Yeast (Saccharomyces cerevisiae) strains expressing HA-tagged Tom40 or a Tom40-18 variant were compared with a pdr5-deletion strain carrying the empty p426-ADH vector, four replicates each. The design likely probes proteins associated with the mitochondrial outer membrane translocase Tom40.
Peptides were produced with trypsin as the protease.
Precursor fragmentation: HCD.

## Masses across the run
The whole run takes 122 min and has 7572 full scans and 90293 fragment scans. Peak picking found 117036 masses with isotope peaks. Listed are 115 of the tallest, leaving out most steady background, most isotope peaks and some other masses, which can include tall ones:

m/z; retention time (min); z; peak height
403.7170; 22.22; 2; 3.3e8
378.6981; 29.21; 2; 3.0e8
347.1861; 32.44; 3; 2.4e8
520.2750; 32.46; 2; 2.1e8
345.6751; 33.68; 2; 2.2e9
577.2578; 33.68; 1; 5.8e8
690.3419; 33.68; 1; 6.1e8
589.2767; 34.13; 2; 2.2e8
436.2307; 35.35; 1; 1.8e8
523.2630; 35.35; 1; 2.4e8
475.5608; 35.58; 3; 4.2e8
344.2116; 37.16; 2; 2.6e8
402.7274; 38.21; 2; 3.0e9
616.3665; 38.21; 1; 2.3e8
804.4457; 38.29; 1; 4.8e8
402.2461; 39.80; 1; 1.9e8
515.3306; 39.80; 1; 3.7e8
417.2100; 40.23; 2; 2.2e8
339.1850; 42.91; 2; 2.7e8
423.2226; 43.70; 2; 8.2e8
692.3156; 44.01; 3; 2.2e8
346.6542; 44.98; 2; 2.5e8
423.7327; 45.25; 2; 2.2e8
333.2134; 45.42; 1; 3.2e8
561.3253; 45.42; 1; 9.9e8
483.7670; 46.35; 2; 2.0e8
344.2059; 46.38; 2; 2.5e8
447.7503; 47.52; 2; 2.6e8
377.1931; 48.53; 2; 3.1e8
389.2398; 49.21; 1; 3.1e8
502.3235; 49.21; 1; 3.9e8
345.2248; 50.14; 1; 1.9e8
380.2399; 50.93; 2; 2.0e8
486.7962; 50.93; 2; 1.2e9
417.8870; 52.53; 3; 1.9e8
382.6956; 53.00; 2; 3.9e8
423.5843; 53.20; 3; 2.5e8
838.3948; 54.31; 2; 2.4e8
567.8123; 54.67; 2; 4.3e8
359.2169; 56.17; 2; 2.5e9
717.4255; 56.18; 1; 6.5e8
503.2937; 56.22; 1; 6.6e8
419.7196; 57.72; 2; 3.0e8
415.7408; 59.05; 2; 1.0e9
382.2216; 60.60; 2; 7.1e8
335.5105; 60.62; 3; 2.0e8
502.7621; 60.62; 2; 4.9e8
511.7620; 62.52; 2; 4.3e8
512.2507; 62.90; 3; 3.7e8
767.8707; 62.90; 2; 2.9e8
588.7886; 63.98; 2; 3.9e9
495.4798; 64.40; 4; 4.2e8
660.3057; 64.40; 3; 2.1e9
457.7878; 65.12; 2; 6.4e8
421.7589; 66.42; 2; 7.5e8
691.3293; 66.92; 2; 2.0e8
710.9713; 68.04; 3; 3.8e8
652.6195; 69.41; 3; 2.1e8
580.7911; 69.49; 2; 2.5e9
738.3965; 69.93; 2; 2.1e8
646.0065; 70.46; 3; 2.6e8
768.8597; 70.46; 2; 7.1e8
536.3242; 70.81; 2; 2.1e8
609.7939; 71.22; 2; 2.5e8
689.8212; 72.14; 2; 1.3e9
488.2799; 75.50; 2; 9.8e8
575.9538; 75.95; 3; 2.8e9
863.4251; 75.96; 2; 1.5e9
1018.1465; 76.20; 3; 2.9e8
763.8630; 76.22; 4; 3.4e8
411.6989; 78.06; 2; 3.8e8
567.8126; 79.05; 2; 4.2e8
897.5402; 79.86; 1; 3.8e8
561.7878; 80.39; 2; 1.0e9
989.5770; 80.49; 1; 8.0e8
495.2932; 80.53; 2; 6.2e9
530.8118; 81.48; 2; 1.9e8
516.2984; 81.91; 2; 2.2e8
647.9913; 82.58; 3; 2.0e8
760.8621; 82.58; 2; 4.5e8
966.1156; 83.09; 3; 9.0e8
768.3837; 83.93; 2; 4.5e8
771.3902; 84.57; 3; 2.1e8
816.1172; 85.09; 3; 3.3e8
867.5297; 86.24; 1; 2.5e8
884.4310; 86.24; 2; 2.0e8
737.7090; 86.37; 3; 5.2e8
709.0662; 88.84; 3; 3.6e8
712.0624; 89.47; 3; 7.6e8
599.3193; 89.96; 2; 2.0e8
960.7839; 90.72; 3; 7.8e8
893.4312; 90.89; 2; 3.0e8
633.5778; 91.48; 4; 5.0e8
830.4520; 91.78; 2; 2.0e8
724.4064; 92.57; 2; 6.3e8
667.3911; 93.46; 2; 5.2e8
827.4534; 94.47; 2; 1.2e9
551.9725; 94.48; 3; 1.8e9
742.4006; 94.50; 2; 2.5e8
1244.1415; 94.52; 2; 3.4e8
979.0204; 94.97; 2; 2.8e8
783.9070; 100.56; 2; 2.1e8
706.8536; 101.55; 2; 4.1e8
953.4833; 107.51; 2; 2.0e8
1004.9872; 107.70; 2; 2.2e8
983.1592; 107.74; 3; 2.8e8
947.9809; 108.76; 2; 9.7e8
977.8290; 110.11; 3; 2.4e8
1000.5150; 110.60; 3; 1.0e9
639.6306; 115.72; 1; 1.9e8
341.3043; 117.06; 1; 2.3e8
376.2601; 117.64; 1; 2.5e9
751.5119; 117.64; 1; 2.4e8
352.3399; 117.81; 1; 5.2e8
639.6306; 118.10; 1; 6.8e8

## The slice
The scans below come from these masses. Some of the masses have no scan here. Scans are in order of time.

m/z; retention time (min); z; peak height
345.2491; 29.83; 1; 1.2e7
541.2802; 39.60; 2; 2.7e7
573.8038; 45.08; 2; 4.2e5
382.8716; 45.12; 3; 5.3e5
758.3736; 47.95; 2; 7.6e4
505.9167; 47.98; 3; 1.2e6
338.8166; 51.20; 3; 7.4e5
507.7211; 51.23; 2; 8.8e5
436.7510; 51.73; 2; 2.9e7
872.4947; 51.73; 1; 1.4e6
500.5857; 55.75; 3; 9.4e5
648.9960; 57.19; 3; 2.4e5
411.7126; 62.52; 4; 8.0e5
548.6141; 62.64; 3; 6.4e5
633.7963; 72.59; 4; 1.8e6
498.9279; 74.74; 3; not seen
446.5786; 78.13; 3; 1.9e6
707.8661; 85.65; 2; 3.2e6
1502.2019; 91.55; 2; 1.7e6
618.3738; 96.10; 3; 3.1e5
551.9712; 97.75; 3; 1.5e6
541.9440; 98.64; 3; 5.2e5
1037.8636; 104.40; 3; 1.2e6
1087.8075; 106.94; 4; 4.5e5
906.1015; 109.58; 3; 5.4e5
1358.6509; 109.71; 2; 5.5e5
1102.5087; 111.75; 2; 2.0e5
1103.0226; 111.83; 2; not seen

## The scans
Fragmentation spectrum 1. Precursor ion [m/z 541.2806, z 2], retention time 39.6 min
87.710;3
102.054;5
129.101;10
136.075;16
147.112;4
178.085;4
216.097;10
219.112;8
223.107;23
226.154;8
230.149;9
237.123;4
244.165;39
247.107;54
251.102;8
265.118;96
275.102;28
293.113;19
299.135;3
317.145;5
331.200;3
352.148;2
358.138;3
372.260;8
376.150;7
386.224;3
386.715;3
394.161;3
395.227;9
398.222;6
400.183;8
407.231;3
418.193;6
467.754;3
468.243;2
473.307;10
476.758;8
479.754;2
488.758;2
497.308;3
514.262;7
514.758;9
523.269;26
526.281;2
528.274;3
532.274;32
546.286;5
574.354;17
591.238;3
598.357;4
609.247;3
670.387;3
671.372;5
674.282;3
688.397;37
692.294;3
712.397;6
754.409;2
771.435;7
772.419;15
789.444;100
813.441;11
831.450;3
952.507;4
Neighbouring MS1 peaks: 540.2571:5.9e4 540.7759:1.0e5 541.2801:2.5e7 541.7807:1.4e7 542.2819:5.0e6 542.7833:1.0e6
Explained peaks: y7 (789.44); a2 (265.12); y2 (244.17); y6 (688.40); p-H2O 2+ (532.27); b2-H2O (275.10); b2 (293.11); y5 (574.35); Y immonium (136.08); y7-NH3 (772.42); y1-H2O (129.10); y4 (473.31); int TN (216.10); int TK (230.15); y7 2+ (395.23); y8 2+ (476.76); y2-H2O (226.15); y3 (372.26); y7-H2O (771.44); b3-H2O (376.15); int TNTT (418.19); y6-NH3 (671.37); a1 (102.05); int TNT (317.15); y1 (147.11); y8 (952.51); y7-NH3 2+ (386.72); b5-H2O (591.24); int TNT-H2O (299.14); y8-H2O 2+ (467.75); b3 (394.16); y7-H2O 2+ (386.22); y6-H2O (670.39); b5 (609.25); y8-NH3 2+ (468.24)
ID: (fo)-TYTNTTKPK - more likely than not; alternatively T(fo)YTNTTKPK - less likely

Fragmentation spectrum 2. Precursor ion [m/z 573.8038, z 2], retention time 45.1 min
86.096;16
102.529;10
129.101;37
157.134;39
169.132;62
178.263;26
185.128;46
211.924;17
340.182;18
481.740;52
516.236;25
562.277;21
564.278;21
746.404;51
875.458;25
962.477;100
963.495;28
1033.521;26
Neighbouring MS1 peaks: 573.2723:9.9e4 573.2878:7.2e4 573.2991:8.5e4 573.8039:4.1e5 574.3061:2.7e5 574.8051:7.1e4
Explained peaks: y9 (962.48); y9 2+ (481.74); y7 (746.40); b2 (185.13); a2 (157.13); y1-H2O (129.10); y10 (1033.52); y8 (875.46); y5 (562.28); L/I immonium (86.10)
ID: LASEAIDDGKK - almost certain

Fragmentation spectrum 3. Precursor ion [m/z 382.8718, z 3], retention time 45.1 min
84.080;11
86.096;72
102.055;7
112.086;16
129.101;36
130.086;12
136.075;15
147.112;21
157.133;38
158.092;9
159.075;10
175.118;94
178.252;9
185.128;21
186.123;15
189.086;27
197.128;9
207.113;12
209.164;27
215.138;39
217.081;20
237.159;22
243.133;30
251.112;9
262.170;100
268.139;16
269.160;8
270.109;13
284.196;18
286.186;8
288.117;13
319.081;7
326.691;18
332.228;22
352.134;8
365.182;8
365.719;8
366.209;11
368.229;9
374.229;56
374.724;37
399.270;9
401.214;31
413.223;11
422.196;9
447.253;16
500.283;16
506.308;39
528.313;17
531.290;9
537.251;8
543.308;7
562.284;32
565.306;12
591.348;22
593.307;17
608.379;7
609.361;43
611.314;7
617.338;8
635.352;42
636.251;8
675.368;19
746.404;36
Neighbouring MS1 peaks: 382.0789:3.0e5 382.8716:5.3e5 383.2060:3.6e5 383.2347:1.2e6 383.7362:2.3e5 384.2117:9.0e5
The same neutral mass as scan 2, in a different charge state and at about the same time. Recurring here: scan 2's b2, y5 and y7.
Explained peaks: L/I immonium (86.10); a2 (157.13); y7 (746.40); y1-H2O (129.10); y5 (562.28); y3 (332.23); b2 (185.13); y1 (147.11); y6 (675.37); y4 (447.25); int ASE (288.12); int ASE-H2O (270.11); y1-NH3 (130.09); K-NH3 immonium (84.08); E immonium (102.06)
ID: LASEAIDDGKK - almost certain

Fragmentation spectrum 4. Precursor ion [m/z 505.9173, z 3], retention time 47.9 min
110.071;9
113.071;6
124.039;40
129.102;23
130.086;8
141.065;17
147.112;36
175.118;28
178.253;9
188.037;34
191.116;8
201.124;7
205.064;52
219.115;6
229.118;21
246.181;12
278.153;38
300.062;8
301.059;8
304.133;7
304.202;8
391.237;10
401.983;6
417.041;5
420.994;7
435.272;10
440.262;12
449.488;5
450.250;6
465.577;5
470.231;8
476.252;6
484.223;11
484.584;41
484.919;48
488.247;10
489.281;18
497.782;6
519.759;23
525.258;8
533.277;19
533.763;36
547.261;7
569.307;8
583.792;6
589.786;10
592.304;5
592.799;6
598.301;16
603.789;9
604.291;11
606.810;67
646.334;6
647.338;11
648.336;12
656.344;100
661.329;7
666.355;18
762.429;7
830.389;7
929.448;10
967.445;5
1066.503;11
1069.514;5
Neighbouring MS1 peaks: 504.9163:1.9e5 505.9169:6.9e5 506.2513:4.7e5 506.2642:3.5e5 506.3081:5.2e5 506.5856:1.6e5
Explained peaks: y11 2+ (656.34); y10 2+ (606.81); b2 (205.06); p-CH4SO 3+ iso1 (484.92); p-CH4SO 3+ (484.58); y1 (147.11); y1-H2O (129.10); y9 2+ (533.28); y6 (666.36); b2-CH4SO (141.07); y10-NH3 2+ (598.30); y2 (246.18); y4 (440.26); y6-H2O (648.34); y11-H2O 2+ (647.34); b8-H2O (929.45); H immonium (110.07); y5 (569.31); y1-NH3 (130.09); b3 (304.13); int FNRE (547.26); y8 2+ (476.25); b10-CH4SO (1069.51)
ID: GM(ox)VFNREPEGHVK - almost certain

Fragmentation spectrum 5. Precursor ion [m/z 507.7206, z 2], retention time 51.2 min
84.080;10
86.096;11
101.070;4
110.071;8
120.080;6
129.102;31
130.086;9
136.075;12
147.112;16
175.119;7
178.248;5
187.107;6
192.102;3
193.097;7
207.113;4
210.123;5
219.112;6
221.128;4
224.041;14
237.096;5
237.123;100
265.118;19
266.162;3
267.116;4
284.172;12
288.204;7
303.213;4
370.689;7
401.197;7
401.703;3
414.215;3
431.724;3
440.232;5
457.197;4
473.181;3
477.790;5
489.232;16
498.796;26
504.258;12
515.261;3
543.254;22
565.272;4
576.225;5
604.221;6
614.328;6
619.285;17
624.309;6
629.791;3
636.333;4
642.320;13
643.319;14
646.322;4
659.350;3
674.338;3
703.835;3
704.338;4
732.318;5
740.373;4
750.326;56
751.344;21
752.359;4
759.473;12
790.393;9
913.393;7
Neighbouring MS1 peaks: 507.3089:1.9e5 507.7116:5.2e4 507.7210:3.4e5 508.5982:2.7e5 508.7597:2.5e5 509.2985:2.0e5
Explained peaks: a2 (237.12); y6 (750.33); y1-H2O (129.10); b2 (265.12); y5 (619.29); y1 (147.11); Y immonium (136.08); y4 (504.26); y2 (284.17); K-NH3 immonium (84.08); y1-NH3 (130.09); H immonium (110.07); y7 (913.39); y6-H2O (732.32); y7 2+ (457.20); int DGYH (473.18); y2-H2O (266.16)
ID: TYMDGYHK - almost certain

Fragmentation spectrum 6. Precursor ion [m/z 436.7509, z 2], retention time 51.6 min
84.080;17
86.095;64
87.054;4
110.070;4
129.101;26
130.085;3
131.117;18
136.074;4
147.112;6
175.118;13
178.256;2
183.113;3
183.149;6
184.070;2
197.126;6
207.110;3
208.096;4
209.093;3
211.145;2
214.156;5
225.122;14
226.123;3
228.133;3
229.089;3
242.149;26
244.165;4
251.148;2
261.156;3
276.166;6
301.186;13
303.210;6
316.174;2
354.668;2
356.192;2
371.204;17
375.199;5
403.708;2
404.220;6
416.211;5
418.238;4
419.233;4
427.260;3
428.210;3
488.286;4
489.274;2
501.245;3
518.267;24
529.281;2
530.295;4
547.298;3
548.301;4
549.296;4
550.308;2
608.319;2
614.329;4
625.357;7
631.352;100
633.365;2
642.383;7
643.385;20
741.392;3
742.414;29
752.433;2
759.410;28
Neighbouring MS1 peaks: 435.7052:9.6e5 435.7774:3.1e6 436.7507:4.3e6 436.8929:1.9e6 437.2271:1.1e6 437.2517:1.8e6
Explained peaks: y5 (631.35); L/I immonium (86.10); y6 (759.41); b2 (242.15); y4 (518.27); y6-H2O 2+ (371.20); b2-NH3 (225.12); y1 (175.12); y2 (276.17); y3 (404.22); a2 (214.16); y5-NH3 (614.33); N immonium (87.05); y4-NH3 (501.25); y6-H2O (741.39); int LN (228.13); y5 2+ (316.17); int QLN (356.19)
ID: IQLNQTR - almost certain

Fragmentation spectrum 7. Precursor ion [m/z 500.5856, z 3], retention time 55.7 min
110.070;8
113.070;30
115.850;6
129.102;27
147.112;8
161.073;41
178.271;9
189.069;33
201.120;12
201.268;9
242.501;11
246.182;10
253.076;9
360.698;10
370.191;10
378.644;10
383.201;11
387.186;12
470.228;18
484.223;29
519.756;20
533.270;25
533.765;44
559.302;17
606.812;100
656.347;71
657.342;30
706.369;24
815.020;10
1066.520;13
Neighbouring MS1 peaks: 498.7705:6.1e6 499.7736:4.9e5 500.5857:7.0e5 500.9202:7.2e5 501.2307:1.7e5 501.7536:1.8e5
Relative to scan 4, this peptide measures about 16.00 Da lighter. Recurring here: that scan's y1, y2, y9 2+, y10 2+ and y11 2+. Shifted by that mass: that scan's b2 to 189.07.
Explained peaks: y10 2+ (606.81); y11 2+ (656.35); a2 (161.07); b2 (189.07); y1-H2O (129.10); y9 2+ (533.27); int REP (383.20); y2 (246.18); y1 (147.11); H immonium (110.07)
ID: GMVFNREPEGHVK - highly likely

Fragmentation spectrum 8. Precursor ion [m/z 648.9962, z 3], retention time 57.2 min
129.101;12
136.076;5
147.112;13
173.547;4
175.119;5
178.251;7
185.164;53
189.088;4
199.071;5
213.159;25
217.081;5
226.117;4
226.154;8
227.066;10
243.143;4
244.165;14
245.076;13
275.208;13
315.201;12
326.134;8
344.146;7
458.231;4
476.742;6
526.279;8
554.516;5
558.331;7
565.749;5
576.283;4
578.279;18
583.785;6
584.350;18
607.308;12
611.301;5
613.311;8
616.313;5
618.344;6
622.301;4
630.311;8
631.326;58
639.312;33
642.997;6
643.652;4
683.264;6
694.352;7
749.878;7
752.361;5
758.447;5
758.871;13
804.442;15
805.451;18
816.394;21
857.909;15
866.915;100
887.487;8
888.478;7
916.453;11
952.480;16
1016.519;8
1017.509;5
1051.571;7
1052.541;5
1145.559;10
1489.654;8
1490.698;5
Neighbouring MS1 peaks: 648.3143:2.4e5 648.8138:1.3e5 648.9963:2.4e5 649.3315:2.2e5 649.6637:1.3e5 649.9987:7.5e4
Explained peaks: y15 2+ (866.92); a2 (185.16); b2 (213.16); y14 2+ (816.39); y15 3+ (578.28); y15-H2O 2+ (857.91); y2 (244.17); y13 2+ (758.87); int DE (245.08); y1 (147.11); y3 (315.20); y1-H2O (129.10); y16 2+ (916.45); int DE-H2O (227.07); y10 (1145.56); y8 (887.49); y9 (1016.52); y2-H2O (226.15); b13-NH3 2+ (749.88); y12 2+ (694.35); y5 (558.33); p-H2O 3+ (643.00); y16 3+ (611.30); y7 (758.45); int TD (217.08); int TD-H2O (199.07); int TD-CO (189.09); int NK (243.14)
ID: LVTDENKEEESIKDAPK - almost certain

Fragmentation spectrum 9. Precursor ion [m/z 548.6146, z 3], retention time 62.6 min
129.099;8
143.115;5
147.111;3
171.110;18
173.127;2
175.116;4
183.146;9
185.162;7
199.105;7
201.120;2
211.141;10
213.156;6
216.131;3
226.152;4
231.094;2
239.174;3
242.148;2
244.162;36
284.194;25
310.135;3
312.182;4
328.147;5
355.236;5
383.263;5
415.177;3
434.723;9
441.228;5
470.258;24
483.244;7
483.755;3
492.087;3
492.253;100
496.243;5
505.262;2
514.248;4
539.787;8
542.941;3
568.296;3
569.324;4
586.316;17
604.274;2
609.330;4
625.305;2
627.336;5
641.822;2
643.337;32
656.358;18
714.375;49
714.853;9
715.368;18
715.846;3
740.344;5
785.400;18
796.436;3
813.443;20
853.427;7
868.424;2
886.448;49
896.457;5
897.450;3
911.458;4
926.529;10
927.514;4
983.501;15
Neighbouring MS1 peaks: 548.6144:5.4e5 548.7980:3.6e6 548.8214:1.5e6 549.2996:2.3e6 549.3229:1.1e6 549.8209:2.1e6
Explained peaks: b4 (492.25); b6-H2O (715.37); y11 2+ (714.85); b2-NH3 (199.11); y3 (441.23); y1 (175.12); y2 (312.18); y7 (911.46); y9-NH3 2+ (568.30); b2 (216.13); p-NH3 3+ (542.94); y4 (604.27)
ID: SKFEQLGIHYEHR - highly likely

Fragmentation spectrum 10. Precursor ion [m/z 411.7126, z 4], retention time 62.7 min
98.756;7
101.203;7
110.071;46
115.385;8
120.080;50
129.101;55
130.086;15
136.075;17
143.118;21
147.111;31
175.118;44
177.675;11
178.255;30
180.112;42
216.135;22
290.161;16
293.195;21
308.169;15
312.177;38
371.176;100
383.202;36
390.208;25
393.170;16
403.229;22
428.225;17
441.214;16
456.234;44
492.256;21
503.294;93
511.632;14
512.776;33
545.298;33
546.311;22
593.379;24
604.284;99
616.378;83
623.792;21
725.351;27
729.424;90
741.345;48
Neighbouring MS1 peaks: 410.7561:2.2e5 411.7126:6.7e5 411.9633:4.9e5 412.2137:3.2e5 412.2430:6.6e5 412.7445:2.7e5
Same neutral mass as scan 9, in a different charge state and at about the same time. Recurring here: scan 9's b2, y1, y2 and y4.
Explained peaks: y5 2+ (371.18); y4 (604.28); F immonium (120.08); y5 (741.35); H immonium (110.07); y1 (175.12); y7 2+ (456.23); y2 (312.18); y8 2+ (512.78); b2 (216.14); Y immonium (136.08); y3 (441.21)
ID: SKFEQLGIHYEHR - almost certain

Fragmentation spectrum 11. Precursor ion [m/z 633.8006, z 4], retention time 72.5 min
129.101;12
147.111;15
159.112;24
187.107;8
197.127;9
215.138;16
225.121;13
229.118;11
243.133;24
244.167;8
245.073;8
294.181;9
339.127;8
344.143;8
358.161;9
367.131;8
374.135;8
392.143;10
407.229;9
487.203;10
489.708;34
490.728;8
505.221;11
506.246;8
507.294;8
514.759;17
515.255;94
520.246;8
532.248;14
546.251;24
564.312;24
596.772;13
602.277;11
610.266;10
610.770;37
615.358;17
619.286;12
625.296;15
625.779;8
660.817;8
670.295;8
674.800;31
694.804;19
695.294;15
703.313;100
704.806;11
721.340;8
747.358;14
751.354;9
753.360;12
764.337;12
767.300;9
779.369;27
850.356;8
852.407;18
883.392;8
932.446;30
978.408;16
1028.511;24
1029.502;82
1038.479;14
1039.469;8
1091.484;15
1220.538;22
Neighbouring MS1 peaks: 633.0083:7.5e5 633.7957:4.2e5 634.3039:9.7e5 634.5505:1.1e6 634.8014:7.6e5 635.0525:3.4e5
Explained peaks: no ion series assigned
ID: unassigned

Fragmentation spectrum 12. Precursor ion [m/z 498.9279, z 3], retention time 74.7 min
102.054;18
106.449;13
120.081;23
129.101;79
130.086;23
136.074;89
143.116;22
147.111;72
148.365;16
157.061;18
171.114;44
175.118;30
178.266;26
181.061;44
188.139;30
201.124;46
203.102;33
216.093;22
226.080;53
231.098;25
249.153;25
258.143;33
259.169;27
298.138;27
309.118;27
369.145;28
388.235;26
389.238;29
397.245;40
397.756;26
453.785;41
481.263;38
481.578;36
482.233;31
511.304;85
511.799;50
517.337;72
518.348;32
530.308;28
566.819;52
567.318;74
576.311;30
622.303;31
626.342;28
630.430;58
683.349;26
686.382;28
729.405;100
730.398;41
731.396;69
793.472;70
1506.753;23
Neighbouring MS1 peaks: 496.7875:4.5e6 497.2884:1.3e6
Explained peaks: Y immonium (136.07); y8 2+ (511.30); y1-H2O (129.10); y9-NH3 2+ (567.32); y1 (147.11); y4 (517.34); y6 (793.47); y5 (630.43); b2-H2O (226.08); y9-H2O 2+ (566.82); y7 2+ (453.79); y6 2+ (397.25); int TE-CO (203.10); y2-H2O (258.14); y3 (389.24); y10 2+ (626.34); y4 2+ (259.17); y6-H2O 2+ (388.24); int TE (231.10); y1-NH3 (130.09); a1 (102.05)
ID: ENTEDLYIKIEK - almost certain

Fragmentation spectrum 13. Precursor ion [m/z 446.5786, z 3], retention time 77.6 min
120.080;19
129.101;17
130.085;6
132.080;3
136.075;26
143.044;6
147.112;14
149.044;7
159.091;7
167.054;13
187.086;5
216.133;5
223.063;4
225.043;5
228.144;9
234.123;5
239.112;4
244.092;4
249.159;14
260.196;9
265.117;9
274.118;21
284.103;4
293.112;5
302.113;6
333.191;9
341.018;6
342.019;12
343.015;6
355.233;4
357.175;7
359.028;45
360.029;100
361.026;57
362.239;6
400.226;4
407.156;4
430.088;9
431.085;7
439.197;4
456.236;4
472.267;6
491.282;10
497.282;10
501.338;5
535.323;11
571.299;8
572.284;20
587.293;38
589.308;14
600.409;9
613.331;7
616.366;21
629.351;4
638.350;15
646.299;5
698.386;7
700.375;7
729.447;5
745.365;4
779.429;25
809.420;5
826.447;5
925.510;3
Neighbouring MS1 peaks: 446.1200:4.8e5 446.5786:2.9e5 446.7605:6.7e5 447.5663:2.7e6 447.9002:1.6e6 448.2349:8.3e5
Explained peaks: b5 (587.29); F immonium (120.08); y1-H2O (129.10); y5 (638.35); y1 (147.11); y4 (491.28); b2 (228.14); b6 (700.38); y3 (362.24); y1-NH3 (130.09); b4 (472.27)
ID: RAPFDLFESKK - almost certain

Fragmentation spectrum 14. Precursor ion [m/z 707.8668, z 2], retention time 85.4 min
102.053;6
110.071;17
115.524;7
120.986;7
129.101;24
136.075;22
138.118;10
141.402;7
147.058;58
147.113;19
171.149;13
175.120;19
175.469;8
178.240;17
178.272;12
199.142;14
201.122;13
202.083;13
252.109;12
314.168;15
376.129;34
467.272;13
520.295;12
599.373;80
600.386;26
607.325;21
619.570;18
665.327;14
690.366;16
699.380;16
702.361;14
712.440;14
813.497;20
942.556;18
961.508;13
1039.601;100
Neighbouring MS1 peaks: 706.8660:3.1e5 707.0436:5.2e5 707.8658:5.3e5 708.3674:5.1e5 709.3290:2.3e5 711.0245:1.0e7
Explained peaks: y9 (1039.60); y5 (599.37); b3 (376.13); y1-H2O (129.10); y10 2+ (607.33); y7 (813.50); y1 (147.11); y8 (942.56); b2 (202.08)
ID: SNC[+71.0371]PETIPEILK - highly likely

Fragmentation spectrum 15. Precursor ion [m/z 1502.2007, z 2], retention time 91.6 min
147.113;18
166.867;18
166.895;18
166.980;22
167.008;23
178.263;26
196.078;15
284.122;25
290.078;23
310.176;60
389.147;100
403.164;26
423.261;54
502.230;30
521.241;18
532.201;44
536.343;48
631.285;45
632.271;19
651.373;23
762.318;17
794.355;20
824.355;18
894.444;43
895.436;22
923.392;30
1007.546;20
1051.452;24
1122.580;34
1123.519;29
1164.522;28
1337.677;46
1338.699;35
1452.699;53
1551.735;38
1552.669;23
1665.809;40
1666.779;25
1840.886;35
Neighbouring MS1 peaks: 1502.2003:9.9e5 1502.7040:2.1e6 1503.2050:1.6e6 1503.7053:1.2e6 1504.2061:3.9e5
Explained peaks: b3 (389.15); y2 (310.18); y3 (423.26); y12 (1452.70); y4 (536.34); y11 (1337.68); b5 (631.29); y7 (894.44); y14 (1665.81); y9 (1122.58); b4 (502.23); b7 (923.39); b9 (1164.52); int C[+71.0371]DI (403.16); b8 (1051.45); int C[+71.0371]D (290.08); y5 (651.37); y8 (1007.55); y1 (147.11)
ID: VC[+71.0371]DIEYEQLC[+71.0371]NVDSKDINEDILYK - highly likely

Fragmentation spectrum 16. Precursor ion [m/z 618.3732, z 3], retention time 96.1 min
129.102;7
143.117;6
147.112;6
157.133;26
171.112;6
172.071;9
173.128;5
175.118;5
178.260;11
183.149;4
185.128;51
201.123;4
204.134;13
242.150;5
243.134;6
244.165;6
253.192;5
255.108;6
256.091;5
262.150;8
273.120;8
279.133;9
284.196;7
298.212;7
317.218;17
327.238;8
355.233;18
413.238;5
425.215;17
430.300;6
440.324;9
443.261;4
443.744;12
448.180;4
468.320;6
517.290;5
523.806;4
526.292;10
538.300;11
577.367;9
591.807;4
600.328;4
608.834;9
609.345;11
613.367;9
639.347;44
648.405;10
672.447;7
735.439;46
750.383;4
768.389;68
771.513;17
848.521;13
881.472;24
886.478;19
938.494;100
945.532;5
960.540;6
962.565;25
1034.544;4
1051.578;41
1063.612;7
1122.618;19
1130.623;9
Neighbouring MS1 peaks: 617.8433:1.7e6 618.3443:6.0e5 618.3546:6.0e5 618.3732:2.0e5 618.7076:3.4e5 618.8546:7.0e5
Explained peaks: y8 (886.48); b7 (771.51); y8 2+ (443.74); b6 (672.45); y1-H2O (129.10); y1 (147.11)
ID: KALVLFVPVPALSAYHK - highly likely

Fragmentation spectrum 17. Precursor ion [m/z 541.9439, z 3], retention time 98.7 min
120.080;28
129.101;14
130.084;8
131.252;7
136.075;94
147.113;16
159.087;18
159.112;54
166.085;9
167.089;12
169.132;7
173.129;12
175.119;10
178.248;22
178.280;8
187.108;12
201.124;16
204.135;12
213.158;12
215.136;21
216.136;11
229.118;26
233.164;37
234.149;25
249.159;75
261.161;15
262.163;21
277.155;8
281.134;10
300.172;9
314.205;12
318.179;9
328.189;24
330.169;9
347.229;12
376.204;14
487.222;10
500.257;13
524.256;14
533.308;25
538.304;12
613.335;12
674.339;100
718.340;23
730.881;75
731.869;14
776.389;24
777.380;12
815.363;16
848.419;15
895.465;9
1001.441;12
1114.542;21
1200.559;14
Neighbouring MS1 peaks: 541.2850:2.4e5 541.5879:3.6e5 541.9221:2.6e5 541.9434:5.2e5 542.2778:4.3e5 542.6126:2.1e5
Explained peaks: y10 2+ (674.34); Y immonium (136.08); a2 (249.16); y11 2+ (730.88); int ID (229.12); y4 (533.31); b6 (776.39); int LS (201.12); y1 (147.11); y1-H2O (129.10); y3 (347.23); int LS-CO (173.13); y2-H2O (216.14); int WL (300.17); y1-NH3 (130.08); b2 (277.16)
ID: YIDRIDWEWLSK - almost certain

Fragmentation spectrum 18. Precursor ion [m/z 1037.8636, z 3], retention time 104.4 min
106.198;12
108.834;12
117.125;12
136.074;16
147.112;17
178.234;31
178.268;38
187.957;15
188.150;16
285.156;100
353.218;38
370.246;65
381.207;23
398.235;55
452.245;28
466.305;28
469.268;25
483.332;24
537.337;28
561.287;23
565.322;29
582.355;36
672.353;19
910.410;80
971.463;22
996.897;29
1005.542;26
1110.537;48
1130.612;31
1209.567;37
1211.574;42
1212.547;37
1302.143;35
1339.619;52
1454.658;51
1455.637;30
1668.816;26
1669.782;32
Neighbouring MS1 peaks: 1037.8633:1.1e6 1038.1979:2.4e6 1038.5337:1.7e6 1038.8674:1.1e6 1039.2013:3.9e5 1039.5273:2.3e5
Explained peaks: b3 (285.16); y8 (910.41); a4 (370.25); b4 (398.24); y13 (1339.62); y14 (1454.66); y10 (1110.54); y11 (1211.57); b6 (582.36); y16 (1668.82); b4-NH3 (381.21); y5 (561.29); y1 (147.11); Y immonium (136.07)
ID: LGNLIAIYDDNKITIDGATSISFDEDVAK - highly likely

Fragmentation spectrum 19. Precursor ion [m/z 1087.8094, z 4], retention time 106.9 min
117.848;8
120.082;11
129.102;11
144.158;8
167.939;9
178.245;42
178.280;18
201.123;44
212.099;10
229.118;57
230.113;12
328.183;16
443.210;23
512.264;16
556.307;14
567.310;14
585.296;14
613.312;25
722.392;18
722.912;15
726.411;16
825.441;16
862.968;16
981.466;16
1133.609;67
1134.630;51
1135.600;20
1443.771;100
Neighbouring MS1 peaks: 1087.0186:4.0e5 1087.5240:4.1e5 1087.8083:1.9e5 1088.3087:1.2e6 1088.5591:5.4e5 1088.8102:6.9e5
Explained peaks: y12 (1443.77); y9 (1133.61); b2 (229.12); a2 (201.12); b6 (613.31); b4 (443.21); y12 2+ (722.39); b3 (328.18); y15-NH3 2+ (862.97); y9 2+ (567.31); int TQ (230.11); y1-H2O (129.10)
ID: DLVDLGIWDEGM(ox)KQYLITQN(deam)GSIQGLPNVPQELKDLYK - less likely; alternatively DLVDLGIWDEGM(ox)KQYLITQNGSIQGLPNVPQELKDLYK selected as M+1 - less likely

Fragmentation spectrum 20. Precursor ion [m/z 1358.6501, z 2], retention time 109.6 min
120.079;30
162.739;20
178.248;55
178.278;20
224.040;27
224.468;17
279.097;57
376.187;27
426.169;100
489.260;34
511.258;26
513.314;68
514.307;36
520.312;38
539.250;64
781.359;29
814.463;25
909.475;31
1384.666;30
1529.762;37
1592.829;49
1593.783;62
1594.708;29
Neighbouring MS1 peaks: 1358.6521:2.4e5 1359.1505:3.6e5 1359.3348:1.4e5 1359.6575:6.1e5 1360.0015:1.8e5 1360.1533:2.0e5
Explained peaks: b3 (426.17); b4 (539.25); b2 (279.10); y4 (520.31); F immonium (120.08); int DFL (376.19); a4 (511.26)
ID: YDFLIVEDEPYYFLQM(ox)NPYIK - about even

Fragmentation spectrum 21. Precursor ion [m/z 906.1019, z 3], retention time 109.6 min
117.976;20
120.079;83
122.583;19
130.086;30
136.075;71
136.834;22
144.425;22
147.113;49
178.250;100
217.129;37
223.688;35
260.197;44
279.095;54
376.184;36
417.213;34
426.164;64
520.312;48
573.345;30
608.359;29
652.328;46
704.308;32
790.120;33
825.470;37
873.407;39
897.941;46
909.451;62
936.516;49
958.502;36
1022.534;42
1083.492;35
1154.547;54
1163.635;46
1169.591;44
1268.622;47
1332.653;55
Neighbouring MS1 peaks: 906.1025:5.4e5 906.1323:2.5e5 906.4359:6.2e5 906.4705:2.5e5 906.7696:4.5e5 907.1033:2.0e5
Explained peaks: F immonium (120.08); Y immonium (136.08); b3 (426.16); y7 (909.45); y10 (1332.65); b2 (279.10); y1 (147.11); y4 (520.31); y20-NH3 2+ (1268.62); b5 (652.33); y9 (1169.59); y2 (260.20); y8 (1022.53); int DFL (376.18); y1-NH3 (130.09)
ID: YDFLIVEDEPYYFLQM(ox)NPYIK - almost certain

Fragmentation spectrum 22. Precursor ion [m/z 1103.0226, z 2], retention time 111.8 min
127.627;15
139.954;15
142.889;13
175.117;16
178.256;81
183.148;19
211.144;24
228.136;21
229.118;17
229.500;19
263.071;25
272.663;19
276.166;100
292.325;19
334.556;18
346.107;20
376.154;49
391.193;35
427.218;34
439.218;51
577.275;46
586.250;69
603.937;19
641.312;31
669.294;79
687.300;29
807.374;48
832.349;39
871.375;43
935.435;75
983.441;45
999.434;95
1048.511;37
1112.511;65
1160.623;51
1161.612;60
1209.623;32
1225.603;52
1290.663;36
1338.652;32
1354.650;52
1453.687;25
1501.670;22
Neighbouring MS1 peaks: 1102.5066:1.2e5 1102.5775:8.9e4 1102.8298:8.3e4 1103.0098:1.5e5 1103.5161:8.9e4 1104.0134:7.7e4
Explained peaks: y2 (276.17); y7 (999.43); y7-CH4SO (935.44); y8 (1112.51); y9-CH4SO (1161.61); y9 (1225.60); y10 (1354.65); b4-NH3 (439.22); y6-CH4SO (807.37); y4 (577.28); y6 (871.38); y3 (391.19); b2 (228.14); y1 (175.12)
ID: QVLDMTYELIQFM(ox)WDTR - almost certain

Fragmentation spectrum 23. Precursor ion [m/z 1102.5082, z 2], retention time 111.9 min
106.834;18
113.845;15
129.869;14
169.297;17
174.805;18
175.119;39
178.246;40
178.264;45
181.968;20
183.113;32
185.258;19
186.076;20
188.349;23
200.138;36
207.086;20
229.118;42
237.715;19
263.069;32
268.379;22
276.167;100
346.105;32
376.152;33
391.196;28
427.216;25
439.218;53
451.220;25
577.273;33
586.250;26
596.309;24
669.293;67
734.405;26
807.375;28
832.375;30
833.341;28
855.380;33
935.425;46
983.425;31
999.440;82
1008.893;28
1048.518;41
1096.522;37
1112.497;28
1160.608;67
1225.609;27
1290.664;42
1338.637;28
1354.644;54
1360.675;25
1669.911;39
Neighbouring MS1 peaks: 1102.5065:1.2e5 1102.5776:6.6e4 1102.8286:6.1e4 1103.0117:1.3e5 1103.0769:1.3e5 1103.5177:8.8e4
Relative to scan 22, this peptide measures about 1.03 Da lighter. The peaks in common include that scan's y1, y2, y3, y4, y7, y9 and y10.
Explained peaks: y2 (276.17); y7 (999.44); b6-H2O (669.29); y10 (1354.64); b4 (439.22); y8-CH4SO (1048.52); y1 (175.12); y4 (577.27); int LDM(ox) (376.15); a2 (183.11); y3 (391.20); y6-CH4SO (807.38); b7-NH3 (833.34); y9 (1225.61); b5 (586.25)
ID: (pyro)-QVLDM(ox)TYELIQFM(ox)WDTR - almost certain

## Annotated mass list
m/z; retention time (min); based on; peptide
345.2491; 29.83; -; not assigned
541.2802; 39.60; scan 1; (fo)-TYTNTTKPK (site uncertain)
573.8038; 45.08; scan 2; LASEAIDDGKK
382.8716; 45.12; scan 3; LASEAIDDGKK
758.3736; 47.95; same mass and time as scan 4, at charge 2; GM(ox)VFNREPEGHVK
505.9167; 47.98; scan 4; GM(ox)VFNREPEGHVK
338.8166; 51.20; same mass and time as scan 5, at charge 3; TYMDGYHK
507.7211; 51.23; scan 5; TYMDGYHK
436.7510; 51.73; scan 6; IQLNQTR
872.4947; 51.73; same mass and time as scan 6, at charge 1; IQLNQTR
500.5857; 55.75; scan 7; GMVFNREPEGHVK
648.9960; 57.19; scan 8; LVTDENKEEESIKDAPK
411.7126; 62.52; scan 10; SKFEQLGIHYEHR
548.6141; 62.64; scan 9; SKFEQLGIHYEHR
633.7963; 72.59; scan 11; not assigned
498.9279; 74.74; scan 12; ENTEDLYIKIEK
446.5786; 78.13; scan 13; RAPFDLFESKK
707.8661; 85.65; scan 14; SNC[+71.0371]PETIPEILK
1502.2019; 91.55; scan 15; VC[+71.0371]DIEYEQLC[+71.0371]NVDSKDINEDILYK
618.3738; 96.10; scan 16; KALVLFVPVPALSAYHK
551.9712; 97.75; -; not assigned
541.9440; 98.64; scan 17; YIDRIDWEWLSK
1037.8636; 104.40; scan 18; LGNLIAIYDDNKITIDGATSISFDEDVAK
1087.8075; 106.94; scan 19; DLVDLGIWDEGM(ox)KQYLITQN(deam)GSIQGLPNVPQELKDLYK (only a guess)
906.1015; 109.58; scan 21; YDFLIVEDEPYYFLQM(ox)NPYIK
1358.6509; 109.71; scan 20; YDFLIVEDEPYYFLQM(ox)NPYIK (uncertain)
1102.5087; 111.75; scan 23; (pyro)-QVLDM(ox)TYELIQFM(ox)WDTR
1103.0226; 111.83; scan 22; QVLDMTYELIQFM(ox)WDTR